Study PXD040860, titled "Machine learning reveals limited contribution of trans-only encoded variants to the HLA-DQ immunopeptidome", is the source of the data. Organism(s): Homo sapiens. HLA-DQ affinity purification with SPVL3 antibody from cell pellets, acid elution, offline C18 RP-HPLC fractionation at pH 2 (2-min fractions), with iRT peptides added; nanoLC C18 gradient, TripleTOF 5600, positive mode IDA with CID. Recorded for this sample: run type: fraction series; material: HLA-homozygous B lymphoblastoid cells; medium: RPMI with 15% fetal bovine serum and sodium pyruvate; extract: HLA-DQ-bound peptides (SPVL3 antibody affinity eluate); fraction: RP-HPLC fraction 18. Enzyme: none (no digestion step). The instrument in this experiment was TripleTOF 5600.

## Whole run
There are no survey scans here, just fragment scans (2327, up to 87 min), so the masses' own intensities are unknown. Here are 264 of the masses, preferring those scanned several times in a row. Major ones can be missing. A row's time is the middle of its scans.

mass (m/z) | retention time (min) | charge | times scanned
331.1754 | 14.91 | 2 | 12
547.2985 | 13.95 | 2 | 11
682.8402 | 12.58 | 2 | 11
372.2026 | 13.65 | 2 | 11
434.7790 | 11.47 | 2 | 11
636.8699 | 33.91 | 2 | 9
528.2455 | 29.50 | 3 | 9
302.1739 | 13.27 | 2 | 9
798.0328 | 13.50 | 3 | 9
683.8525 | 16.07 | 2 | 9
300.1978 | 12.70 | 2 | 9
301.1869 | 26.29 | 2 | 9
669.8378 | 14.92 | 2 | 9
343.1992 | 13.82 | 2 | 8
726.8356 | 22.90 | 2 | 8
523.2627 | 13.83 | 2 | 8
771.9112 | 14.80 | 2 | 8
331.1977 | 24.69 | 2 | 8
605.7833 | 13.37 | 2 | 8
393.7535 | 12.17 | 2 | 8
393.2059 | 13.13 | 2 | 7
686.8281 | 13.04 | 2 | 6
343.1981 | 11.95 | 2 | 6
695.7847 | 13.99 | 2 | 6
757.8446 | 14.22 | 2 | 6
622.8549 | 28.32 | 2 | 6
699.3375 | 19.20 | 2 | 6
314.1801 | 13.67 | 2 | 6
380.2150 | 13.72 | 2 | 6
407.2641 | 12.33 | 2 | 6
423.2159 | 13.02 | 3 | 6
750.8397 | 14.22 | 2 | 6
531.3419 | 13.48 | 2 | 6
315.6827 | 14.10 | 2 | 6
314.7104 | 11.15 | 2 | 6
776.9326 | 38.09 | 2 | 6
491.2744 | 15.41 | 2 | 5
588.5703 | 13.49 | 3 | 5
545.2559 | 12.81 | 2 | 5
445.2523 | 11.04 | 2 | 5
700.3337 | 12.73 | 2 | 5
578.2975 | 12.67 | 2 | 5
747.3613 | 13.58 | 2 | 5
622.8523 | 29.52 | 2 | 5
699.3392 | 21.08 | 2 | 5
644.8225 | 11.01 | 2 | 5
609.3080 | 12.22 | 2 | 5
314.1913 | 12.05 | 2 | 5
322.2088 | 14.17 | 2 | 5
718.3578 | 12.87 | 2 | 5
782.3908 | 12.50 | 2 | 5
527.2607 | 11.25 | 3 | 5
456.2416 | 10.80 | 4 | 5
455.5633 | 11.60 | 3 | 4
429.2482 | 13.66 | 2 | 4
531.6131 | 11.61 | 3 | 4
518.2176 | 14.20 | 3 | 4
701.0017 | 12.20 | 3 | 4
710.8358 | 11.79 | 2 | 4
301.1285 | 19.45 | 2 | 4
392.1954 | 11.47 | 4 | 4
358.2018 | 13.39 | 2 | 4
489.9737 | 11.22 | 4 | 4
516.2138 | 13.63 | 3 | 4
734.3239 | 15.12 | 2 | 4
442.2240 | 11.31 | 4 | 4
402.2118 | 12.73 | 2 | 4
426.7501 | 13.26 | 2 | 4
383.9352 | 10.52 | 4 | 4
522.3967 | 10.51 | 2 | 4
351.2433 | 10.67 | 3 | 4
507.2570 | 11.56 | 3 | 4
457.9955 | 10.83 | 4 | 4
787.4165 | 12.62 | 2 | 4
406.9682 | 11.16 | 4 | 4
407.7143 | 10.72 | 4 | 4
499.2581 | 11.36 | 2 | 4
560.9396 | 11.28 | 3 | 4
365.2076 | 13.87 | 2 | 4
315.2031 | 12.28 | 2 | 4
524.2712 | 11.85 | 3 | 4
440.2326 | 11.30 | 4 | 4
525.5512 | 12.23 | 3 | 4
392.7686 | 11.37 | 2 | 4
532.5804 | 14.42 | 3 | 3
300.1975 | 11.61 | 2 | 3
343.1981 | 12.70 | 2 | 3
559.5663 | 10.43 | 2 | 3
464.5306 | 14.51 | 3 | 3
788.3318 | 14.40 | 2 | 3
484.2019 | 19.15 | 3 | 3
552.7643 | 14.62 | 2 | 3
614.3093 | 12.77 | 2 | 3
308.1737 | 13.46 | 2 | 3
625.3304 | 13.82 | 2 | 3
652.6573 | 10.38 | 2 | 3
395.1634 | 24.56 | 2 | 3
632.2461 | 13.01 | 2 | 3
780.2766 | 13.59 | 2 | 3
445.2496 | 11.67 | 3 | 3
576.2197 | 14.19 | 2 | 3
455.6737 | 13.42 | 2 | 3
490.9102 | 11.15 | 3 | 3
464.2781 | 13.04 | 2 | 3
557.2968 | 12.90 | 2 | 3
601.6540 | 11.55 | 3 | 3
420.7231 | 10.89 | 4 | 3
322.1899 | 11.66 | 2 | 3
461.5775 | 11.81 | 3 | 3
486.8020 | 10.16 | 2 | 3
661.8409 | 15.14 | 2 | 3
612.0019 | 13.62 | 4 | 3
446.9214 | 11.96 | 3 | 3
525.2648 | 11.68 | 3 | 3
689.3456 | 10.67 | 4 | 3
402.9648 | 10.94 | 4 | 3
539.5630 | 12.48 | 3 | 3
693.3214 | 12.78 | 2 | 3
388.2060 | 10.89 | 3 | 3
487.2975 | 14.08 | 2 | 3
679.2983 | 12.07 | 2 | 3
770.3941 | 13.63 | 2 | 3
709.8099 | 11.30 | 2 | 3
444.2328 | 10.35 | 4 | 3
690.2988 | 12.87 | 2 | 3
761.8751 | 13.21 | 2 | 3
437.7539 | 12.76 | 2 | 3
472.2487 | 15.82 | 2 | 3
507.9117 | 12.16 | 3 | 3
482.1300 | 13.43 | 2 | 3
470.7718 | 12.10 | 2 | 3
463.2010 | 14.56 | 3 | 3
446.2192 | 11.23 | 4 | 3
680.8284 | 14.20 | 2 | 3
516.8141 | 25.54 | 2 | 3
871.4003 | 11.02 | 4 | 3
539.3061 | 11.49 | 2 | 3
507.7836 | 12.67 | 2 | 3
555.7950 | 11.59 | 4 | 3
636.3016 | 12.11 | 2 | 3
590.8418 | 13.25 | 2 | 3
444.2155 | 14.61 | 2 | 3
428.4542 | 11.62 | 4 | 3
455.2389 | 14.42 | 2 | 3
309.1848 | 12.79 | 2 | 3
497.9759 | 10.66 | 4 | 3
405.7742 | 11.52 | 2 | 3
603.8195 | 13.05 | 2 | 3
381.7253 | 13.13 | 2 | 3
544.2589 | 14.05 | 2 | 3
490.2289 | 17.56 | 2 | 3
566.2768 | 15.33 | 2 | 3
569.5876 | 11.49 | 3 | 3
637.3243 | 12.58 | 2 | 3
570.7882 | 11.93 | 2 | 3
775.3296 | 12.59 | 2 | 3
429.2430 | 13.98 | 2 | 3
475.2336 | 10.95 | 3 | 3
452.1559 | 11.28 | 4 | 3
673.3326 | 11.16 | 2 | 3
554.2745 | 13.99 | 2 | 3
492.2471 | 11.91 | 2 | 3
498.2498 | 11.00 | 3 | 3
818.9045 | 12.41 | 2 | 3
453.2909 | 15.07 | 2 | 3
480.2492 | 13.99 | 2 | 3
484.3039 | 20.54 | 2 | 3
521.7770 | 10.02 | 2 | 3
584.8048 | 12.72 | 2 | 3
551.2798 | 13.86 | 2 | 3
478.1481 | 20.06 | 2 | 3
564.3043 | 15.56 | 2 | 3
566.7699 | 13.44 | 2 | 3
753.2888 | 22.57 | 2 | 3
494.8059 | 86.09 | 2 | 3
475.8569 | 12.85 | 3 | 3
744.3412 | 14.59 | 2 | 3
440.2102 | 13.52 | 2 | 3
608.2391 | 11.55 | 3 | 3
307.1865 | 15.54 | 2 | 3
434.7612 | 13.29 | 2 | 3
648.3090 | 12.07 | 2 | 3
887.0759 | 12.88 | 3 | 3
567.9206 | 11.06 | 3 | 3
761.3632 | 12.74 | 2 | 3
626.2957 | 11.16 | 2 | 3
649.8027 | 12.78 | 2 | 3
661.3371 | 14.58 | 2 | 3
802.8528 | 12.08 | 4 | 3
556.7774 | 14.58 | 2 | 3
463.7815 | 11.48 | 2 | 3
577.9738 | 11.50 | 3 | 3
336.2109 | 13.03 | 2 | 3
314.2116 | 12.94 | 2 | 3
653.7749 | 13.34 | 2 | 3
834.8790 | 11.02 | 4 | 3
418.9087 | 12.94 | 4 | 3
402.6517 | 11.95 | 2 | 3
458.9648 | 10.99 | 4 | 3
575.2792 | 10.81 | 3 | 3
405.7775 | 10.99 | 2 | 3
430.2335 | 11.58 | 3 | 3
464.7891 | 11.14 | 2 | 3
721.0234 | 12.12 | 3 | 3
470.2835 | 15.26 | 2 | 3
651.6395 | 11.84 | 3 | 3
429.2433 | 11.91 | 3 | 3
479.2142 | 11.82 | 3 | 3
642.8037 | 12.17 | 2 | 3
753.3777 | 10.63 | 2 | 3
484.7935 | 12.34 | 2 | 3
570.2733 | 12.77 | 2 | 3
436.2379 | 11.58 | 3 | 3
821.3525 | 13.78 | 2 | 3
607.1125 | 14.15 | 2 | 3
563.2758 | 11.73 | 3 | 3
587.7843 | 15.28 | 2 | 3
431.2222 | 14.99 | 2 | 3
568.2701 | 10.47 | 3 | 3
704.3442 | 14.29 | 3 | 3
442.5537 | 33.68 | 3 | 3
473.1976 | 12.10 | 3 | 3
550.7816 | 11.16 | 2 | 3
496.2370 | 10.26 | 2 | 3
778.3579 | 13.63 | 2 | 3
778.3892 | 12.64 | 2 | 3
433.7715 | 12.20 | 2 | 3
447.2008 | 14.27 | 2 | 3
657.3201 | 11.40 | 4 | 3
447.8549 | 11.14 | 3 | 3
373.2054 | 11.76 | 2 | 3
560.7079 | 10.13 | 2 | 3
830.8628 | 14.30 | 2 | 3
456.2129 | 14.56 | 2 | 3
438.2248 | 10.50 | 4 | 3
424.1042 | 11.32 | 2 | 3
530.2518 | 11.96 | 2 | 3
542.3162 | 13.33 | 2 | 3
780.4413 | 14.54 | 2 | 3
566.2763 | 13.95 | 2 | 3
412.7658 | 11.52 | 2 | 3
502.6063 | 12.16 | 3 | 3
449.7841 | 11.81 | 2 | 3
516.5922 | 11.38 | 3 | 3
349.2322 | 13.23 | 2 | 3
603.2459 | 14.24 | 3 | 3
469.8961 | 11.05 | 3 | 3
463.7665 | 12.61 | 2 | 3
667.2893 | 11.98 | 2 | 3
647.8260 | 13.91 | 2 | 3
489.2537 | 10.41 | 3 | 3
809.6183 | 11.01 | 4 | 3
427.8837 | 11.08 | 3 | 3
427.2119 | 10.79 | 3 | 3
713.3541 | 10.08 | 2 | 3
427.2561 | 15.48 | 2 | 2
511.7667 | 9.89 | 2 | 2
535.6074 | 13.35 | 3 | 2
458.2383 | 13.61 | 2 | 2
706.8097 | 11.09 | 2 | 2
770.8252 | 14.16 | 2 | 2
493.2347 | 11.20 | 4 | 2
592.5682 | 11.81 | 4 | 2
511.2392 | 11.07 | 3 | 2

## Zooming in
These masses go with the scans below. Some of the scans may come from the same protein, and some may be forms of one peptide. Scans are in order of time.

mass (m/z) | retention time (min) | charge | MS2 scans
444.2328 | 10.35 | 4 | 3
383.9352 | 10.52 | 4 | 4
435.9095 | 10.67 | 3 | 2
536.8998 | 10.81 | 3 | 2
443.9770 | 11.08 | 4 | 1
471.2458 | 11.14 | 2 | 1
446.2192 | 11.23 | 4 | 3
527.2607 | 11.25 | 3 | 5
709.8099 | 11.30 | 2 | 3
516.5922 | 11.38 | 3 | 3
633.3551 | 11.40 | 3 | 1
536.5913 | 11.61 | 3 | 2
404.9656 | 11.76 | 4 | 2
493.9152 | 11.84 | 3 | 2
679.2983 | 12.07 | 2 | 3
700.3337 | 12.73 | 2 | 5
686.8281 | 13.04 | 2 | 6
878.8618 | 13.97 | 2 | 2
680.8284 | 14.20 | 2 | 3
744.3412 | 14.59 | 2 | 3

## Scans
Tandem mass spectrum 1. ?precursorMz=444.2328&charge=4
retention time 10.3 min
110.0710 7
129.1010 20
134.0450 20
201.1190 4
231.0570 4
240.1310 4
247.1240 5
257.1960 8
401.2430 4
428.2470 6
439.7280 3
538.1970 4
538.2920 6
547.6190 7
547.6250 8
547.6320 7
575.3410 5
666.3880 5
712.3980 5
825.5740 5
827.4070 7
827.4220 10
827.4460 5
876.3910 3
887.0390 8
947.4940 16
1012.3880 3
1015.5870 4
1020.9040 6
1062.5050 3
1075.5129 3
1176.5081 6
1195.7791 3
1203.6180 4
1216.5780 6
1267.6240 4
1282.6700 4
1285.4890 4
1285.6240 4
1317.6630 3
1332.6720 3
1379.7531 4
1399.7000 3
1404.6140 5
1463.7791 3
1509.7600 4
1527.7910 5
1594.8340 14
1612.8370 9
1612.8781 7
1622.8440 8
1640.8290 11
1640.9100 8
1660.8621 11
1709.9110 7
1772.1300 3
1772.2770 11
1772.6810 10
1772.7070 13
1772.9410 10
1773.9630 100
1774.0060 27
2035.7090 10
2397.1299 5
Marked peaks: 110.0710 imm(H), 134.0450 y1, 247.1240 y2, 439.7280 prec-H2O^4, 547.6250 b14^3, 575.3410 y5, 712.3980 y6, 827.4220 y7, 947.4940 b8, 1062.5050 b9, 1176.5081 y10, 1404.6140 y12, 1463.7791 b13-CH4SO, 1509.7600 b13-H2O, 1527.7910 b13, 1622.8440 b14-H2O
Sequences that fit: {"LKKEVSM(ox)DDHKLSLD": "probable"}
Protein: Sodium/potassium-transporting ATPase subunit alpha-1 (ATP1A1, P05023)

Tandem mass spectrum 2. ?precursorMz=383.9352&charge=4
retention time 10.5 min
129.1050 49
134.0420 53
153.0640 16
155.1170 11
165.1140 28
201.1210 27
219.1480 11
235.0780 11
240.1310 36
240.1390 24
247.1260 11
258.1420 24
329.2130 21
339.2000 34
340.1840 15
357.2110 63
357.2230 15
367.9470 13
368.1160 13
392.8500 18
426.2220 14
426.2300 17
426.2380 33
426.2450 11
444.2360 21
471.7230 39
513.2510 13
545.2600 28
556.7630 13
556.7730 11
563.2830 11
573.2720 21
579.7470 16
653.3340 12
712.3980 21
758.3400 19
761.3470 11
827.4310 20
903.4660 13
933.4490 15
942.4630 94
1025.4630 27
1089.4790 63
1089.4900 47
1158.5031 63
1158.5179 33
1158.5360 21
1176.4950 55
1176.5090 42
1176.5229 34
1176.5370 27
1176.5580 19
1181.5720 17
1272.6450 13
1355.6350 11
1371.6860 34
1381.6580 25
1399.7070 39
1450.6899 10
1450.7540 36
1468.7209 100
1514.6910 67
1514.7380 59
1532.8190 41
Against scan 1, this peptide measures about 241.19 Da lighter. Shared peaks include scan 1's y2, y6, y7 and y10.
Marked peaks: 240.1310 b2-H2O, 247.1260 y2, 258.1420 b2, 329.2130 a3, 339.2000 b3-H2O, 340.1840 b3-NH3, 357.2110 b3, 392.8500 y10^3, 426.2380 b4-H2O, 471.7230 y8^2, 573.2720 b5-H2O, 579.7470 y10-H2O^2, 712.3980 y6, 827.4310 y7, 942.4630 y8, 1089.4900 y9, 1158.5031 y10-H2O, 1176.5229 y10, 1181.5720 b10-H2O, 1381.6580 b12-H2O, 1399.7070 b12
Sequences that fit: {"KEVSM(ox)DDHKLSLD": "secure"}
Protein: Sodium/potassium-transporting ATPase subunit alpha-1 (ATP1A1, P05023)

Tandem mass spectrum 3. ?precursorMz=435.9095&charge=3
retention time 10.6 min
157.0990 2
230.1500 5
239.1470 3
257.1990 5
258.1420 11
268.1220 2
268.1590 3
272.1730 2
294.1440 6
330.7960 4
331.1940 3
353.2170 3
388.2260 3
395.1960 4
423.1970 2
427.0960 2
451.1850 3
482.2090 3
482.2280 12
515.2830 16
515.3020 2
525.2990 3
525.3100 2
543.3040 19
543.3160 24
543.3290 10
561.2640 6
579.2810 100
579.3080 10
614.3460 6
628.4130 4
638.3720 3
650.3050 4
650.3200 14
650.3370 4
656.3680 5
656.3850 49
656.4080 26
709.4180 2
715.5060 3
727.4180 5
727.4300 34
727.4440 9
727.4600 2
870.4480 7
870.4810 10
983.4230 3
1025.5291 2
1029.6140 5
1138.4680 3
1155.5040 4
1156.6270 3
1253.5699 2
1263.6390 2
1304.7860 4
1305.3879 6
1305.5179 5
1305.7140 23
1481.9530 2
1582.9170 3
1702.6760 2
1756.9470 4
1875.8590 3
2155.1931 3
Marked peaks: 230.1500 a2, 258.1420 b2, 294.1440 y2, 353.2170 b3-H2O, 395.1960 y3, 482.2280 y4, 515.2830 y5-CH4SO, 525.2990 b5-H2O, 543.3160 b5, 561.2640 y5-H2O, 579.2810 y5, 650.3200 y6, 656.4080 b6, 709.4180 b7-H2O, 727.4300 b7, 1305.7140 prec
Sequences that fit: {"KEITALAPSTM(ox)K": "secure"}
Protein: Actin, cytoplasmic 1 (ACTB, P60709) (or a close relative)

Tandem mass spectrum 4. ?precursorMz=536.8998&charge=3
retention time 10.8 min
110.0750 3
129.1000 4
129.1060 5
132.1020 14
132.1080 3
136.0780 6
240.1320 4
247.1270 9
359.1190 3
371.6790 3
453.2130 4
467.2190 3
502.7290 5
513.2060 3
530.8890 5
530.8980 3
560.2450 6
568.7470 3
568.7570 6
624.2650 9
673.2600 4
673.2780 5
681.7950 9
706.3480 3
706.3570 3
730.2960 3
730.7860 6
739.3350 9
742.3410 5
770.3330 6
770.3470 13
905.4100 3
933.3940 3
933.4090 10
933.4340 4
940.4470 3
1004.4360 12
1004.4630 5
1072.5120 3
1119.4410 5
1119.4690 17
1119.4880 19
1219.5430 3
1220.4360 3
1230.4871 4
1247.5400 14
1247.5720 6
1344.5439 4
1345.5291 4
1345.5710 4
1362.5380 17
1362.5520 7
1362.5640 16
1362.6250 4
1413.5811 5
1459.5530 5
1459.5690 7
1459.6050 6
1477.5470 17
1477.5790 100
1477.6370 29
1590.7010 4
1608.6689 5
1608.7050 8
Marked peaks: 132.1020 y1, 136.0780 imm(Y), 240.1320 b2-H2O, 247.1270 y2, 359.1190 int. DQD, 467.2190 b7^2, 502.7290 b8^2, 530.8980 prec-H2O^3, 560.2450 b9^2, 624.2650 b10^2, 673.2780 b11-NH3^2, 681.7950 b11^2, 706.3480 b6-CH4SO, 730.2960 b12-H2O^2, 730.7860 b12-NH3^2, 770.3470 b6, 933.4090 b7, 940.4470 b8-CH4SO, 1004.4630 b8, 1119.4690 b9, 1219.5430 a10, 1230.4871 b10-NH3, 1247.5400 b10, 1344.5439 b11-H2O, 1345.5291 b11-NH3, 1362.5640 b11, 1459.5690 b12-H2O, 1477.5790 b12
Sequences that fit: {"KEVM(ox)EHYADQDDL": "probable"}
Protein: Procollagen-lysine,2-oxoglutarate 5-dioxygenase 2 (PLOD2, O00469)

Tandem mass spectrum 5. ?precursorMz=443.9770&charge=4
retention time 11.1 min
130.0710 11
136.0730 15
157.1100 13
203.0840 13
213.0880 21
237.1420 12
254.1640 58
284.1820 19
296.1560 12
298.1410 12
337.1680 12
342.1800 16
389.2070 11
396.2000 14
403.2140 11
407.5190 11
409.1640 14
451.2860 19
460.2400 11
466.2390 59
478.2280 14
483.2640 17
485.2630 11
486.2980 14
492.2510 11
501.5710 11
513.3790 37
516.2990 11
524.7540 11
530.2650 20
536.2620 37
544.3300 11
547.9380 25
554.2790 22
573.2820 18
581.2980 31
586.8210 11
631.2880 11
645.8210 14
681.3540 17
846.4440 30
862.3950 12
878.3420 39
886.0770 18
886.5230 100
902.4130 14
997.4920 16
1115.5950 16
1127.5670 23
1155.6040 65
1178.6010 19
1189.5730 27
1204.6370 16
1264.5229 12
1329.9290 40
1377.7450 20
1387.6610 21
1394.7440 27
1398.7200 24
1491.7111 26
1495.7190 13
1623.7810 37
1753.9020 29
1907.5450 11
Marked peaks: 136.0730 imm(Y), 254.1640 b2, 298.1410 b5^2, 466.2390 b4, 547.9380 b13^3, 581.2980 y9-NH3^2, 645.8210 y10-NH3^2, 1155.6040 b9, 1178.6010 y9, 1398.7200 b11, 1495.7190 b12-H2O, 1623.7810 b13-H2O
Sequences that fit: {"RPPDEQRLYKDDQL": "probable"}
Protein: Elongin-B (ELOB, Q15370)

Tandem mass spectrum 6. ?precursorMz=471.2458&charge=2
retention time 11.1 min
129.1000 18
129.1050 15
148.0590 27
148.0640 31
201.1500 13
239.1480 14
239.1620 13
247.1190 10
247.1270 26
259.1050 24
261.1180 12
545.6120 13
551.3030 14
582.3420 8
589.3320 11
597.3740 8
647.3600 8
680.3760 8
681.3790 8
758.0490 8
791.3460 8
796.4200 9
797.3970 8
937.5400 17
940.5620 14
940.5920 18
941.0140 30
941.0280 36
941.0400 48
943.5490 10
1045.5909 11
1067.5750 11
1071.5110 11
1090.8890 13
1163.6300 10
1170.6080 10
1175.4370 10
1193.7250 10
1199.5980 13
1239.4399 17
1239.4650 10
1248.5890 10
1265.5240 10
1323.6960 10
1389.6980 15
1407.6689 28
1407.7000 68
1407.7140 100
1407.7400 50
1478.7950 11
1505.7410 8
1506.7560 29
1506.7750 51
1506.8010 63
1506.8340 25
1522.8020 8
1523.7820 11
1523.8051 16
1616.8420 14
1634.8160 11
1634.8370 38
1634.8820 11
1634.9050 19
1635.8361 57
Marked peaks: no ion series assigned
Sequences that fit: unknown

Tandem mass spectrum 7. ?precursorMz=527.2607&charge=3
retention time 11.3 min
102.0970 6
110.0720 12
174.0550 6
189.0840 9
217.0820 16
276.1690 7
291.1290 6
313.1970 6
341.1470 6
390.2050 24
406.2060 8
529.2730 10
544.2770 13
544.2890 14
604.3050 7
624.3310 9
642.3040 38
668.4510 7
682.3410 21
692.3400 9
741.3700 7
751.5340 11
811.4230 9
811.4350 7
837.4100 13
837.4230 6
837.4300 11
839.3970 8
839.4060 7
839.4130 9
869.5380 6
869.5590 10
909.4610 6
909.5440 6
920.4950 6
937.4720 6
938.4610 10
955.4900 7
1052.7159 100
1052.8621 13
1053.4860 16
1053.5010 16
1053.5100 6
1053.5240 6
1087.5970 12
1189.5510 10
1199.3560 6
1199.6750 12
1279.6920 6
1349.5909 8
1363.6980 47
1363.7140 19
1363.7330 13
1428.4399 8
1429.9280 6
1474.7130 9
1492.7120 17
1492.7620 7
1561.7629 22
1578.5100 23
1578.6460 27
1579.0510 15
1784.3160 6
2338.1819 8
Marked peaks: 110.0720 imm(H), 189.0840 a2, 217.0820 b2, 276.1690 y2, 313.1970 int. GVR, 390.2050 y3, 529.2730 b5, 604.3050 y9^2, 642.3040 y5, 682.3410 y11^2, 692.3400 b6, 741.3700 y6, 839.4060 b7, 938.4610 b8, 1053.5010 b9, 1363.6980 y11, 1474.7130 y12-H2O, 1492.7120 y12
Sequences that fit: {"SEGVRYFVDHNTR": "secure"}
Protein: NEDD4-like E3 ubiquitin-protein ligase WWP2 (WWP2, O00308)

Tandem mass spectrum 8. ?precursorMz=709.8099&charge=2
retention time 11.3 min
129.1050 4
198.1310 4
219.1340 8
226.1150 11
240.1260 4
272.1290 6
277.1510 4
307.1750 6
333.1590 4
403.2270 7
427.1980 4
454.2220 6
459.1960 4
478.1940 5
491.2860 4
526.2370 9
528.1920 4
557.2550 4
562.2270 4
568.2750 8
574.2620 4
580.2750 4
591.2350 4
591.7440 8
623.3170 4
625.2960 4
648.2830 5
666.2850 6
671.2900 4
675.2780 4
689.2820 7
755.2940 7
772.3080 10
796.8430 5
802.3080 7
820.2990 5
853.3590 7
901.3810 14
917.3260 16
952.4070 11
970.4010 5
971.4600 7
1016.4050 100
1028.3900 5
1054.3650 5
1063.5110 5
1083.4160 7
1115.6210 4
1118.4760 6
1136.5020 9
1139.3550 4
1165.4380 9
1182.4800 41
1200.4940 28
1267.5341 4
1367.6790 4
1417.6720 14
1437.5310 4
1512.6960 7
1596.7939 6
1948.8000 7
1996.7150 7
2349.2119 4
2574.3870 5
Marked peaks: 219.1340 y2, 307.1750 b3-H2O, 454.2220 b4, 568.2750 b5, 625.2960 b6, 755.2940 b7-NH3, 901.3810 b8, 952.4070 b9-CH4SO, 1016.4050 b9, 1182.4800 b11-H2O, 1200.4940 b11
Sequences that fit: {"VPQENGM(ox)EDPSIS": "probable"}
Protein: Nucleolar protein 56 (NOP56, O00567)

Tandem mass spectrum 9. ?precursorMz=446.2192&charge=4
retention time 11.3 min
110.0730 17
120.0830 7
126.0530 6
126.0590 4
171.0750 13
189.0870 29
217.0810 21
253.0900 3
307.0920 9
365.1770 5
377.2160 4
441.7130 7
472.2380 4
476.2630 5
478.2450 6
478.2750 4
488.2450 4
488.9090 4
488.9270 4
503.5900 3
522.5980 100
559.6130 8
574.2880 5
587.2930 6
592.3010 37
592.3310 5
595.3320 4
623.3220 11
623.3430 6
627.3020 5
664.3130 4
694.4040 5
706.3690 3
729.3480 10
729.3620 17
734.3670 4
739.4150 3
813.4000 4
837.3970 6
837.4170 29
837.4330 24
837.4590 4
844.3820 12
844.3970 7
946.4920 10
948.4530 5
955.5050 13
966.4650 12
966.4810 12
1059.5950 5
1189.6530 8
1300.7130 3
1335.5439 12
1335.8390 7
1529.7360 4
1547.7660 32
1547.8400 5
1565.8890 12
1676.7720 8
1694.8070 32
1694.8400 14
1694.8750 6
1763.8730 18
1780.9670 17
Compared with scan 7, this peptide measures about 202.09 Da heavier. The peaks in common include scan 7's b2. Shifted by that mass: that scan's y3 to 592.3010 (y5 here), y5 to 844.3970 (y7 here).
Marked peaks: 110.0730 imm(H), 120.0830 imm(F), 189.0870 a2, 217.0810 b2, 377.2160 y3, 441.7130 prec-H2O^4, 472.2380 y8^2, 476.2630 int. GVRY, 503.5900 y12^3, 522.5980 y13^3, 574.2880 y5-H2O, 592.3010 y5, 627.3020 y10^2, 729.3620 y6, 844.3970 y7, 1547.7660 y13-H2O, 1694.8400 y14
Sequences that fit: {"SEGVRYFVDHNTRTT": "secure"}
Protein: NEDD4-like E3 ubiquitin-protein ligase WWP2 (WWP2, O00308)

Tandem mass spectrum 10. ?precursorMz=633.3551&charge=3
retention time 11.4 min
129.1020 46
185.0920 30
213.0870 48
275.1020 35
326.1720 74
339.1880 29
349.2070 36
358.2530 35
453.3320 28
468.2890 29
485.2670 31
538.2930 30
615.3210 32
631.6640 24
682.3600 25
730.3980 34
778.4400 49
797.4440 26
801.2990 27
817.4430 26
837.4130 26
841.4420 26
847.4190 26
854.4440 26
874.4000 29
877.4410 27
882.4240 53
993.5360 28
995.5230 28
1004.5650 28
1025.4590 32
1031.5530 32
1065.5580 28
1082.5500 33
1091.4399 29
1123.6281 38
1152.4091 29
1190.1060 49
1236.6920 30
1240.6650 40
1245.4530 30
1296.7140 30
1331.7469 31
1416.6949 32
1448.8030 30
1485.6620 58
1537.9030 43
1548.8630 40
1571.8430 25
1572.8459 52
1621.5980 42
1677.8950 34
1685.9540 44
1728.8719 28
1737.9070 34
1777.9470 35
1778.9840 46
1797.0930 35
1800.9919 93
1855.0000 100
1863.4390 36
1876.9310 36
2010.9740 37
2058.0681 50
Marked peaks: 185.0920 a2, 213.0870 b2, 326.1720 b3, 349.2070 y3, 730.3980 y13^2, 778.4400 y14-NH3^2, 877.4410 b8-NH3, 1004.5650 y9, 1331.7469 y12, 1448.8030 b13, 1572.8459 y14, 1685.9540 y15, 1778.9840 b16, 1800.9919 y16
Sequences that fit: {"PDLLQGRNPESLKTKTT": "secure"}
Protein: Cytochrome c oxidase assembly protein COX16 homolog, mitochondrial (COX16, Q9P0S2)

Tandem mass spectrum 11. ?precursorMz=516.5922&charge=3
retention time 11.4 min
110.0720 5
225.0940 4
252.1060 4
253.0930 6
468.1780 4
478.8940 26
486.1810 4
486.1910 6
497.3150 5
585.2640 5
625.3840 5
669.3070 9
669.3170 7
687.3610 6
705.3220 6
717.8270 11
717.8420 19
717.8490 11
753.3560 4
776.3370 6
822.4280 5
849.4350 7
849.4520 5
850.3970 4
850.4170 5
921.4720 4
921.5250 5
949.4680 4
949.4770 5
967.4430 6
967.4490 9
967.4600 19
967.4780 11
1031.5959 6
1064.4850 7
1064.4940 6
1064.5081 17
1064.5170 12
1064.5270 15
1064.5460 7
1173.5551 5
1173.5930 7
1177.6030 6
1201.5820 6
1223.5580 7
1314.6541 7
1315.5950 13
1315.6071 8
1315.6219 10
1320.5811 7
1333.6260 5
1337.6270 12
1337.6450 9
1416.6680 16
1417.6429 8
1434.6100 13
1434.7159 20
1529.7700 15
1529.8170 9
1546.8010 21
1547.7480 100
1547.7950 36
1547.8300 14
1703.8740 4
Marked peaks: 110.0720 imm(H), 478.8940 y12^3, 486.1910 y4, 585.2640 y5, 669.3170 y11^2, 717.8420 y12^2, 1177.6030 b10, 1314.6541 b11, 1337.6270 y11, 1416.6680 y12-H2O, 1417.6429 y12-NH3
Sequences that fit: {"LPNGRVYYVDHNT": "secure"}
Protein: NEDD4-like E3 ubiquitin-protein ligase WWP2 (WWP2, O00308)

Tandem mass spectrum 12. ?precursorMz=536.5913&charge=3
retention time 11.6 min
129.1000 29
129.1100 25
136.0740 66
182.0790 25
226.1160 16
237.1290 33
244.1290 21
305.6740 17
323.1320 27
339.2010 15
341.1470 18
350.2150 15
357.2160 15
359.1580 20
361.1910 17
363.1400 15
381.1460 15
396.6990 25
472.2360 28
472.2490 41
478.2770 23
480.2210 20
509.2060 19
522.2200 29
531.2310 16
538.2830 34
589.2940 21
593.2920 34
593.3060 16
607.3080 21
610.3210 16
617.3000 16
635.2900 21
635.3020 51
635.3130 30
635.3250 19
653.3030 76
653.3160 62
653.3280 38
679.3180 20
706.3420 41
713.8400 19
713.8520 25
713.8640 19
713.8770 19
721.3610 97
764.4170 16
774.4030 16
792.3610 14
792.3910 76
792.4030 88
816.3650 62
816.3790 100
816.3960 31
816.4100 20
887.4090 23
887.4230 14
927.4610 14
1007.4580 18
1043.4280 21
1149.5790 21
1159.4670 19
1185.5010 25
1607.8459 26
Marked peaks: 136.0740 imm(Y), 182.0790 y1, 350.2150 b3, 359.1580 int. DDK, 361.1910 b6^2, 396.6990 b7^2, 472.2360 int. DDKI, 478.2770 b4, 480.2210 int. VHQD, 509.2060 int. HQDQ, 522.2200 int. YDDK, 538.2830 y4, 593.3060 b5, 635.3020 y5-H2O, 653.3160 y5, 713.8520 b12^2, 721.3610 b6, 774.4030 b7-H2O, 792.4030 b7, 816.3790 y6, 887.4090 y7, 1185.5010 b10
Sequences that fit: {"IVHQDQAYDDKIY": "secure"}
Protein: Semaphorin-7A (SEMA7A, O75326)

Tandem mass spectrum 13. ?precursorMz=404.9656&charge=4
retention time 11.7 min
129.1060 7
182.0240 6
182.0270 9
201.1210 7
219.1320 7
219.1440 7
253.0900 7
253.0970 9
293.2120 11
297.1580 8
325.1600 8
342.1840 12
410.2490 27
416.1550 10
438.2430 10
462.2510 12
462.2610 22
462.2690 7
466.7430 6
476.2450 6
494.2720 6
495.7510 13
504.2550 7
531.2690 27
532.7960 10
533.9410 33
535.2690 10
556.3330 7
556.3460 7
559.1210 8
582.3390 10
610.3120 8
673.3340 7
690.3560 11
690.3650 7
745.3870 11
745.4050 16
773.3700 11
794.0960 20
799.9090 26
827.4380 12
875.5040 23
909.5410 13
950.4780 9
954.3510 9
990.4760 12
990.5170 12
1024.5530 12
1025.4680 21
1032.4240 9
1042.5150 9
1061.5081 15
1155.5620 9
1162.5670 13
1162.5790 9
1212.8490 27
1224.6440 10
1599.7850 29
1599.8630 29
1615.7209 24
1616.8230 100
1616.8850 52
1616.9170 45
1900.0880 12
Marked peaks: 219.1320 b4-H2O^2, 325.1600 b3-NH3, 342.1840 b3, 438.2430 b4-NH3, 462.2510 y4, 495.7510 y8^2, 531.2690 y9^2, 673.3340 y6-NH3, 690.3650 y6, 827.4380 y7, 990.4760 y8, 1025.4680 b9-NH3, 1042.5150 b9, 1061.5081 y9, 1162.5790 y10
Sequences that fit: {"QRGLTAYHDISLDK": "secure"}
Protein: Integral membrane protein 2C (ITM2C, Q9NQX7)

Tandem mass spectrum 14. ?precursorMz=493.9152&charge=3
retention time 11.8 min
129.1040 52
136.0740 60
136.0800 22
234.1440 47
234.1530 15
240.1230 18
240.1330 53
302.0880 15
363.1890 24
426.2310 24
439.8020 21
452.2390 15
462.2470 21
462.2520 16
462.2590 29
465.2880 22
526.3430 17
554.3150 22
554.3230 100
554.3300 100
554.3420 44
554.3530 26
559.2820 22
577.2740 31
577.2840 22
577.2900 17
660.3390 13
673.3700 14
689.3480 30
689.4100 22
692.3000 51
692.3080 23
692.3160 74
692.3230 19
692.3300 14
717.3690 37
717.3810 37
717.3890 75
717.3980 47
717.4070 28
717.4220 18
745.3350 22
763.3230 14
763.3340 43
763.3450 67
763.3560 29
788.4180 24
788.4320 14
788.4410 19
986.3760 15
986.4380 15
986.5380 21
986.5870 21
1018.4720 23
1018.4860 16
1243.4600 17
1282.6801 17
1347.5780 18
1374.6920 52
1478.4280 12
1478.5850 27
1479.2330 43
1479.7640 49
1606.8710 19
Marked peaks: 136.0740 imm(Y), 234.1440 y2, 363.1890 y3, 452.2390 b9^2, 462.2590 y4, 465.2880 b5-H2O, 554.3300 b6, 559.2820 b11^2, 577.2840 y5, 692.3080 y6, 717.3890 b7, 745.3350 y7-H2O, 763.3450 y7, 788.4320 b8, 1018.4860 b10, 1374.6920 b13
Sequences that fit: {"KPGLSAYADDVEKS": "secure"}
Protein: Ectonucleoside triphosphate diphosphohydrolase 6 (ENTPD6, O75354)

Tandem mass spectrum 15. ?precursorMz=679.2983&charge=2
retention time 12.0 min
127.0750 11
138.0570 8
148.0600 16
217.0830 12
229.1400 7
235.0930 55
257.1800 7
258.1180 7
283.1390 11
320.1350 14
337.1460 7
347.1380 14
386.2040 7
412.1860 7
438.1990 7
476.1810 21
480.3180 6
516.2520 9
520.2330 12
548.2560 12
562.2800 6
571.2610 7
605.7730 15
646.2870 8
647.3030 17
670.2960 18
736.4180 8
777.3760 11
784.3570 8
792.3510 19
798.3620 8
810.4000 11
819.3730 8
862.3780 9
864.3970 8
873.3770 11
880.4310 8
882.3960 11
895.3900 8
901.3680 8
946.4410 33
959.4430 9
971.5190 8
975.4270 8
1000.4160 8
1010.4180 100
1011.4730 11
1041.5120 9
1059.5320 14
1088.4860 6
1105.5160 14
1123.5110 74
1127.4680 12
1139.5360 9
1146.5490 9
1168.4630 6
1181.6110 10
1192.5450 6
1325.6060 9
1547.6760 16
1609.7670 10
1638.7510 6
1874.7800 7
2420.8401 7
Marked peaks: 148.0600 y1, 217.0830 y2-H2O, 235.0930 y2, 283.1390 b3-CH4SO, 337.1460 b6-H2O^2, 347.1380 b3, 386.2040 int. QEK, 412.1860 b4-CH4SO, 476.1810 b4, 520.2330 y5, 605.7730 b11^2, 647.3030 prec-CH4SO^2, 670.2960 prec-H2O^2, 864.3970 y8-H2O, 895.3900 b8, 1010.4180 b9, 1011.4730 y9, 1105.5160 b10-H2O, 1123.5110 b10, 1139.5360 y10, 1146.5490 b11-CH4SO, 1192.5450 b11-H2O
Sequences that fit: {"M(ox)AQEKSFGDISE": "secure"}
Protein: Polypeptide N-acetylgalactosaminyltransferase 6 (GALNT6, Q8NCL4)

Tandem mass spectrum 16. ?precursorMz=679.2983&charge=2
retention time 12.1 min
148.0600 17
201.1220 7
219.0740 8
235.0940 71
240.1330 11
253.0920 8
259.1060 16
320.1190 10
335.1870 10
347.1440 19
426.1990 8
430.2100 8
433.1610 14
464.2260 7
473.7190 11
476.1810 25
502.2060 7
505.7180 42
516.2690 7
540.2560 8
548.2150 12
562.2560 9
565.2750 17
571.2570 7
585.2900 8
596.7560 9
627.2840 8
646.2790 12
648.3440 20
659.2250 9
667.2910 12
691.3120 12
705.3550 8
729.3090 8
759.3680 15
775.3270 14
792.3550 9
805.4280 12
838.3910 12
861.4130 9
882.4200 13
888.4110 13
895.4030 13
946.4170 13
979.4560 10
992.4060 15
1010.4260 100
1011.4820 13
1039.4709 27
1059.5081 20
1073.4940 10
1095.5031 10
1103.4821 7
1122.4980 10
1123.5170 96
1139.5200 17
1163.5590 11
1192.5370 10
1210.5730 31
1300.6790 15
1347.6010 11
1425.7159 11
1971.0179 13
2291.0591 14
The same precursor as scan 15 and at about the same time. Shared peaks include that scan's b4, b8, b9, b10, y1, y2, y9 and y10.
Marked peaks: 148.0600 y1, 235.0940 y2, 347.1440 b3, 476.1810 b4, 502.2060 y5-H2O, 505.7180 b9^2, 562.2560 b10^2, 667.2910 y6, 691.3120 b6, 838.3910 b7, 882.4200 y8, 895.4030 b8, 992.4060 b9-H2O, 1010.4260 b9, 1011.4820 y9, 1122.4980 y10-NH3, 1123.5170 b10, 1139.5200 y10, 1192.5370 b11-H2O, 1210.5730 y11
Sequences that fit: {"M(ox)AQEKSFGDISE": "secure"}
Protein: Polypeptide N-acetylgalactosaminyltransferase 6 (GALNT6, Q8NCL4)

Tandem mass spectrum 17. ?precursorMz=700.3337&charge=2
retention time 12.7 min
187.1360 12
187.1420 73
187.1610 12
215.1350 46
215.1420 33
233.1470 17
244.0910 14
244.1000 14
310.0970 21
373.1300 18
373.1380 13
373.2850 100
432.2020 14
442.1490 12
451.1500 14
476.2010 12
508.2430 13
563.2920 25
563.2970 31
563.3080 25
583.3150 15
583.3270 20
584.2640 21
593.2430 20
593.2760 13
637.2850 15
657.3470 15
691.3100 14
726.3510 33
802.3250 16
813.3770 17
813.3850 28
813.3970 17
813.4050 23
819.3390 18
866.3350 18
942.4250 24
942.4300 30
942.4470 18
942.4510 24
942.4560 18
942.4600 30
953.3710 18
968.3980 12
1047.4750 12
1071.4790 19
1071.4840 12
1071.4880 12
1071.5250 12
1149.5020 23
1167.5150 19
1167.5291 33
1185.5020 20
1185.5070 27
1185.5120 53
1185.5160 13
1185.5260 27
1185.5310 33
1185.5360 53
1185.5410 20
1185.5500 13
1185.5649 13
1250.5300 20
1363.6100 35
Marked peaks: 187.1420 a2, 215.1420 b2, 233.1470 y2, 373.1380 int. NEE, 508.2430 int. ESYK, 563.3080 y5, 584.2640 b10^2, 593.2760 y10^2, 813.3970 y7, 819.3390 b7-H2O, 942.4470 y8, 1071.4840 y9, 1149.5020 b10-H2O, 1167.5150 b10, 1185.5260 y10, 1250.5300 b11-H2O
Sequences that fit: {"TLNEESYKDSTL": "secure"}
Protein: 14-3-3 protein beta/alpha (YWHAB, P31946)

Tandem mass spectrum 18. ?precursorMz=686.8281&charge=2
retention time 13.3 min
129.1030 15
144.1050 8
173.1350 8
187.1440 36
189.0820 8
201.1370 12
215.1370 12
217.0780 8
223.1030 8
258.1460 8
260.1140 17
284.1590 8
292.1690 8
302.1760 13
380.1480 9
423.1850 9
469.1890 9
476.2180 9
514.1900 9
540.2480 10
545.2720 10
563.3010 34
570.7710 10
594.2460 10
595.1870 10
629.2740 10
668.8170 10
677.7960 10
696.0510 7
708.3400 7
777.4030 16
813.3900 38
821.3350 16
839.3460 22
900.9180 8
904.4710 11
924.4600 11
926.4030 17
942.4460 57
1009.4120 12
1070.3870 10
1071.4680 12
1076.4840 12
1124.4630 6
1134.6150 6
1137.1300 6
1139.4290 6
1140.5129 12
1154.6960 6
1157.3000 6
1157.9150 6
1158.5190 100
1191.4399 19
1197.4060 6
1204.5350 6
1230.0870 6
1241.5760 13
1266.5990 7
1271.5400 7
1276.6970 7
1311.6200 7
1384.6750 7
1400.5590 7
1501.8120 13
Marked peaks: 187.1440 a2, 215.1370 b2, 284.1590 b3-H2O, 292.1690 int. YK, 302.1760 b3, 380.1480 int. ESY, 563.3010 y5, 629.2740 b6-H2O, 813.3900 y7, 942.4460 y8, 1071.4680 y9, 1140.5129 b10, 1158.5190 y10, 1241.5760 b11
Sequences that fit: {"TLSEESYKDSTL": "secure"}
Protein: 14-3-3 protein epsilon (YWHAE, P62258) (or a close relative)

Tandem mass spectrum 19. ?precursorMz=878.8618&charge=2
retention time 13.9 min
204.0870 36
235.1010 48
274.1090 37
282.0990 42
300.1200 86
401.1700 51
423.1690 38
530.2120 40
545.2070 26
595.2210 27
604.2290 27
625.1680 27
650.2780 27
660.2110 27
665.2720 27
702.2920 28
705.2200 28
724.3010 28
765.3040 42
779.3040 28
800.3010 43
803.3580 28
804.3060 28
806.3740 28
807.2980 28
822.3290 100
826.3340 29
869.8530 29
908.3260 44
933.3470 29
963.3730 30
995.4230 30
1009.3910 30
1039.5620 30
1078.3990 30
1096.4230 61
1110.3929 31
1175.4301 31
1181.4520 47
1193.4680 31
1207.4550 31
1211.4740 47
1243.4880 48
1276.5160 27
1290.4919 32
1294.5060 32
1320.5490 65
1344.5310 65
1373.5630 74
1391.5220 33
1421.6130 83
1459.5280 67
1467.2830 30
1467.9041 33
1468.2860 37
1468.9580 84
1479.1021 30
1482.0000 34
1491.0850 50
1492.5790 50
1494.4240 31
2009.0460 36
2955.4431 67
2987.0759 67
Marked peaks: 300.1200 int. PSD, 401.1700 int. PSDT, 545.2070 int. YDHE, 702.2920 b12-H2O^2, 800.3010 y7-H2O, 803.3580 b14-H2O^2, 806.3740 b7-H2O, 822.3290 y14^2, 869.8530 prec-H2O^2, 933.3470 y8, 1078.3990 y9-H2O, 1096.4230 y9, 1243.4880 y10, 1320.5490 b11, 1344.5310 y11, 1421.6130 b12, 1459.5280 y12
Sequences that fit: {"IPSDTFYDHEDTTTD": "secure"}
Protein: Dystroglycan 1 (DAG1, Q14118)

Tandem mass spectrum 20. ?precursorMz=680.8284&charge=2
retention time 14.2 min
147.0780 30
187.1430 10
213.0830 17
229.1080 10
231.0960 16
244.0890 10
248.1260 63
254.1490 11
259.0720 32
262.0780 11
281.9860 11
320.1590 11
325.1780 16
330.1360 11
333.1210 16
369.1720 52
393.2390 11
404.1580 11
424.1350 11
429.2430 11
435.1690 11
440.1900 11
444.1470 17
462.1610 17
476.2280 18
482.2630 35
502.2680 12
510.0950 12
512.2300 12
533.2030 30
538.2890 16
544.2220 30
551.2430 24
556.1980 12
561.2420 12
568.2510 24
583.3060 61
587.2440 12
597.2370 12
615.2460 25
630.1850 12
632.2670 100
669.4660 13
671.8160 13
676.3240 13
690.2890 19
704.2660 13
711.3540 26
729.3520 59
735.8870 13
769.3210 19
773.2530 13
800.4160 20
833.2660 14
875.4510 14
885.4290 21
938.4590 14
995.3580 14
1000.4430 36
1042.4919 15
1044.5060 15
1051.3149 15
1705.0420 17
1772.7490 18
Marked peaks: 147.0780 y1, 231.0960 y2-NH3, 248.1260 y2, 254.1490 int. PGV, 476.2280 y4, 482.2630 int. PGVDL, 561.2420 b5, 615.2460 b6-NH3, 632.2670 b6, 671.8160 prec-H2O^2, 711.3540 y7-H2O, 769.3210 b8-NH3, 800.4160 y8, 885.4290 b9, 1000.4430 b10
Sequences that fit: {"VEM(ox)NAAPGVDLTQ": "probable"}
Protein: Keratin, type I cytoskeletal 10 (KRT10, P13645) (or a close relative), a common contaminant

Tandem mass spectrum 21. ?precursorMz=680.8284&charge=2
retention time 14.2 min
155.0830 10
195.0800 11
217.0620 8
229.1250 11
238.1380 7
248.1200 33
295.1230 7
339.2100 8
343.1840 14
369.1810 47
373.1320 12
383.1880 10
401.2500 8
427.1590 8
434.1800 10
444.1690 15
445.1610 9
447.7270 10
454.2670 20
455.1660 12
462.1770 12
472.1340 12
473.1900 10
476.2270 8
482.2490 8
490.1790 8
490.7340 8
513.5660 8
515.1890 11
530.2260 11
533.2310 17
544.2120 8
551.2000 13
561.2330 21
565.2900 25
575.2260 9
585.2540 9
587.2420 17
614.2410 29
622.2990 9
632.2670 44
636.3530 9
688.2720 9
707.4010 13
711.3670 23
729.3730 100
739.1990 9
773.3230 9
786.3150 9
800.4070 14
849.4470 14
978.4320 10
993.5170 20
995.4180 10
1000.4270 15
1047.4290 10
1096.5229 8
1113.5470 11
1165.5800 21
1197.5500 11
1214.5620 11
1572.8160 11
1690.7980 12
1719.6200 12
The same precursor as scan 20 and at about the same time. Recurring here: that scan's b5, b6, b10, y2, y4 and y8.
Marked peaks: 248.1200 y2, 476.2270 y4, 533.2310 a5, 544.2120 b5-NH3, 561.2330 b5, 632.2670 b6, 711.3670 y7-H2O, 729.3730 y7, 800.4070 y8, 1000.4270 b10, 1197.5500 b12-NH3, 1214.5620 b12
Sequences that fit: {"VEM(ox)NAAPGVDLTQ": "probable"}
Protein: Keratin, type I cytoskeletal 10 (KRT10, P13645) (or a close relative), a common contaminant

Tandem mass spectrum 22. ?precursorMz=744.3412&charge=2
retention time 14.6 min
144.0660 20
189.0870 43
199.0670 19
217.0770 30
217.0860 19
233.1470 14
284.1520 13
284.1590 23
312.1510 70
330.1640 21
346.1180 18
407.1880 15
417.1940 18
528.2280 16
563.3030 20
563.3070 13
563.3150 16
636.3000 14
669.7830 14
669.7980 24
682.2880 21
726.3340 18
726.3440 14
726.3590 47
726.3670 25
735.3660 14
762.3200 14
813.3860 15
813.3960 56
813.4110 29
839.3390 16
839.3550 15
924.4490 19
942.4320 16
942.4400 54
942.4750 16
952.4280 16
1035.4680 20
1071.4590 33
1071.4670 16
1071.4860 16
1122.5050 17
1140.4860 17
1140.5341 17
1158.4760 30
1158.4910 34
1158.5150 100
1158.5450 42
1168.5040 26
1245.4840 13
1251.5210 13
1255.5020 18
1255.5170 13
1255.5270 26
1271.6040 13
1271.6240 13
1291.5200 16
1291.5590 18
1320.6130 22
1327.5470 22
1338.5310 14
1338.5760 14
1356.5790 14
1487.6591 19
Compared with scan 18, the neutral mass is about 115.03 Da heavier. Shared peaks include that scan's y5, y7, y8, y9 and y10. Shifted by that mass: scan 18's b2 to 330.1640 (b3 here), b3 to 417.1940 (b4 here), b10 to 1255.5270 (b11 here), b11 to 1356.5790 (b12 here).
Marked peaks: 189.0870 a2, 217.0860 b2, 233.1470 y2, 312.1510 b3-H2O, 330.1640 b3, 417.1940 b4, 528.2280 b5-H2O, 563.3030 y5, 636.3000 y11^2, 669.7830 b12-H2O^2, 726.3670 y6, 762.3200 b7, 813.3960 y7, 924.4490 y8-H2O, 942.4400 y8, 1035.4680 b9-H2O, 1071.4860 y9, 1140.4860 y10-H2O, 1158.5150 y10, 1168.5040 b10, 1255.5270 b11, 1271.6040 y11, 1338.5760 b12-H2O, 1356.5790 b12
Sequences that fit: {"DTLSEESYKDSTL": "secure"}
Protein: 14-3-3 protein epsilon (YWHAE, P62258) (or a close relative)

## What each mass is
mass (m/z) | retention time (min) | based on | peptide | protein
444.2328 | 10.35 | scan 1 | LKKEVSM(ox)DDHKLSLD | ATP1A1
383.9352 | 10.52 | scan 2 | KEVSM(ox)DDHKLSLD | ATP1A1
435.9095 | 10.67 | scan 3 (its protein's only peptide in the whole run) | KEITALAPSTM(ox)K | ACTB (or a close relative) (rests on one peptide)
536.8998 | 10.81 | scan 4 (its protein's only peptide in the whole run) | KEVM(ox)EHYADQDDL | PLOD2 (rests on one peptide)
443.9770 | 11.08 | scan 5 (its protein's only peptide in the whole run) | RPPDEQRLYKDDQL | ELOB (rests on one peptide)
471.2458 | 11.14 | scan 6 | unknown | -
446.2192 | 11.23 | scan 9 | SEGVRYFVDHNTRTT | WWP2
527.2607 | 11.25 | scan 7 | SEGVRYFVDHNTR | WWP2
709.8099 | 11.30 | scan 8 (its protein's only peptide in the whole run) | VPQENGM(ox)EDPSIS | NOP56 (rests on one peptide)
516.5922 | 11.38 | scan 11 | LPNGRVYYVDHNT | WWP2
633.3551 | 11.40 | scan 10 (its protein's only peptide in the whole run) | PDLLQGRNPESLKTKTT | COX16 (rests on one peptide)
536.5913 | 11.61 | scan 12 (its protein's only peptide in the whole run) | IVHQDQAYDDKIY | SEMA7A (rests on one peptide)
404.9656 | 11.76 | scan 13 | QRGLTAYHDISLDK | ITM2C
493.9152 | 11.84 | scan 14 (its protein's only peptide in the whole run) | KPGLSAYADDVEKS | ENTPD6 (rests on one peptide)
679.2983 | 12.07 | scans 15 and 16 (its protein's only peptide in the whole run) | M(ox)AQEKSFGDISE | GALNT6 (rests on one peptide)
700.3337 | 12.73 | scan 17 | TLNEESYKDSTL | YWHAB
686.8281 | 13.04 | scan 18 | TLSEESYKDSTL | YWHAE (or a close relative)
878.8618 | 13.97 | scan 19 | IPSDTFYDHEDTTTD | DAG1
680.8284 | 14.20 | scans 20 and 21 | VEM(ox)NAAPGVDLTQ | KRT10 (or a close relative), a contaminant
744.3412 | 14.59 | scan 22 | DTLSEESYKDSTL | YWHAE (or a close relative)

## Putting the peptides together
- Scans 1 and 2: 2 peptides of Sodium/potassium-transporting ATPase subunit alpha-1 (ATP1A1, P05023). These scans cover residues 35-49 of its 1023 residues.
- Scans 7, 9 and 11: 3 peptides of NEDD4-like E3 ubiquitin-protein ligase WWP2 (WWP2, O00308). These scans cover residues 311-323 and 456-470 of its 870 residues.
- Scans 18 and 22: 2 peptides of 14-3-3 protein epsilon (YWHAE, P62258). These scans cover residues 207-219 of its 255 residues. Each could also come from a close relative.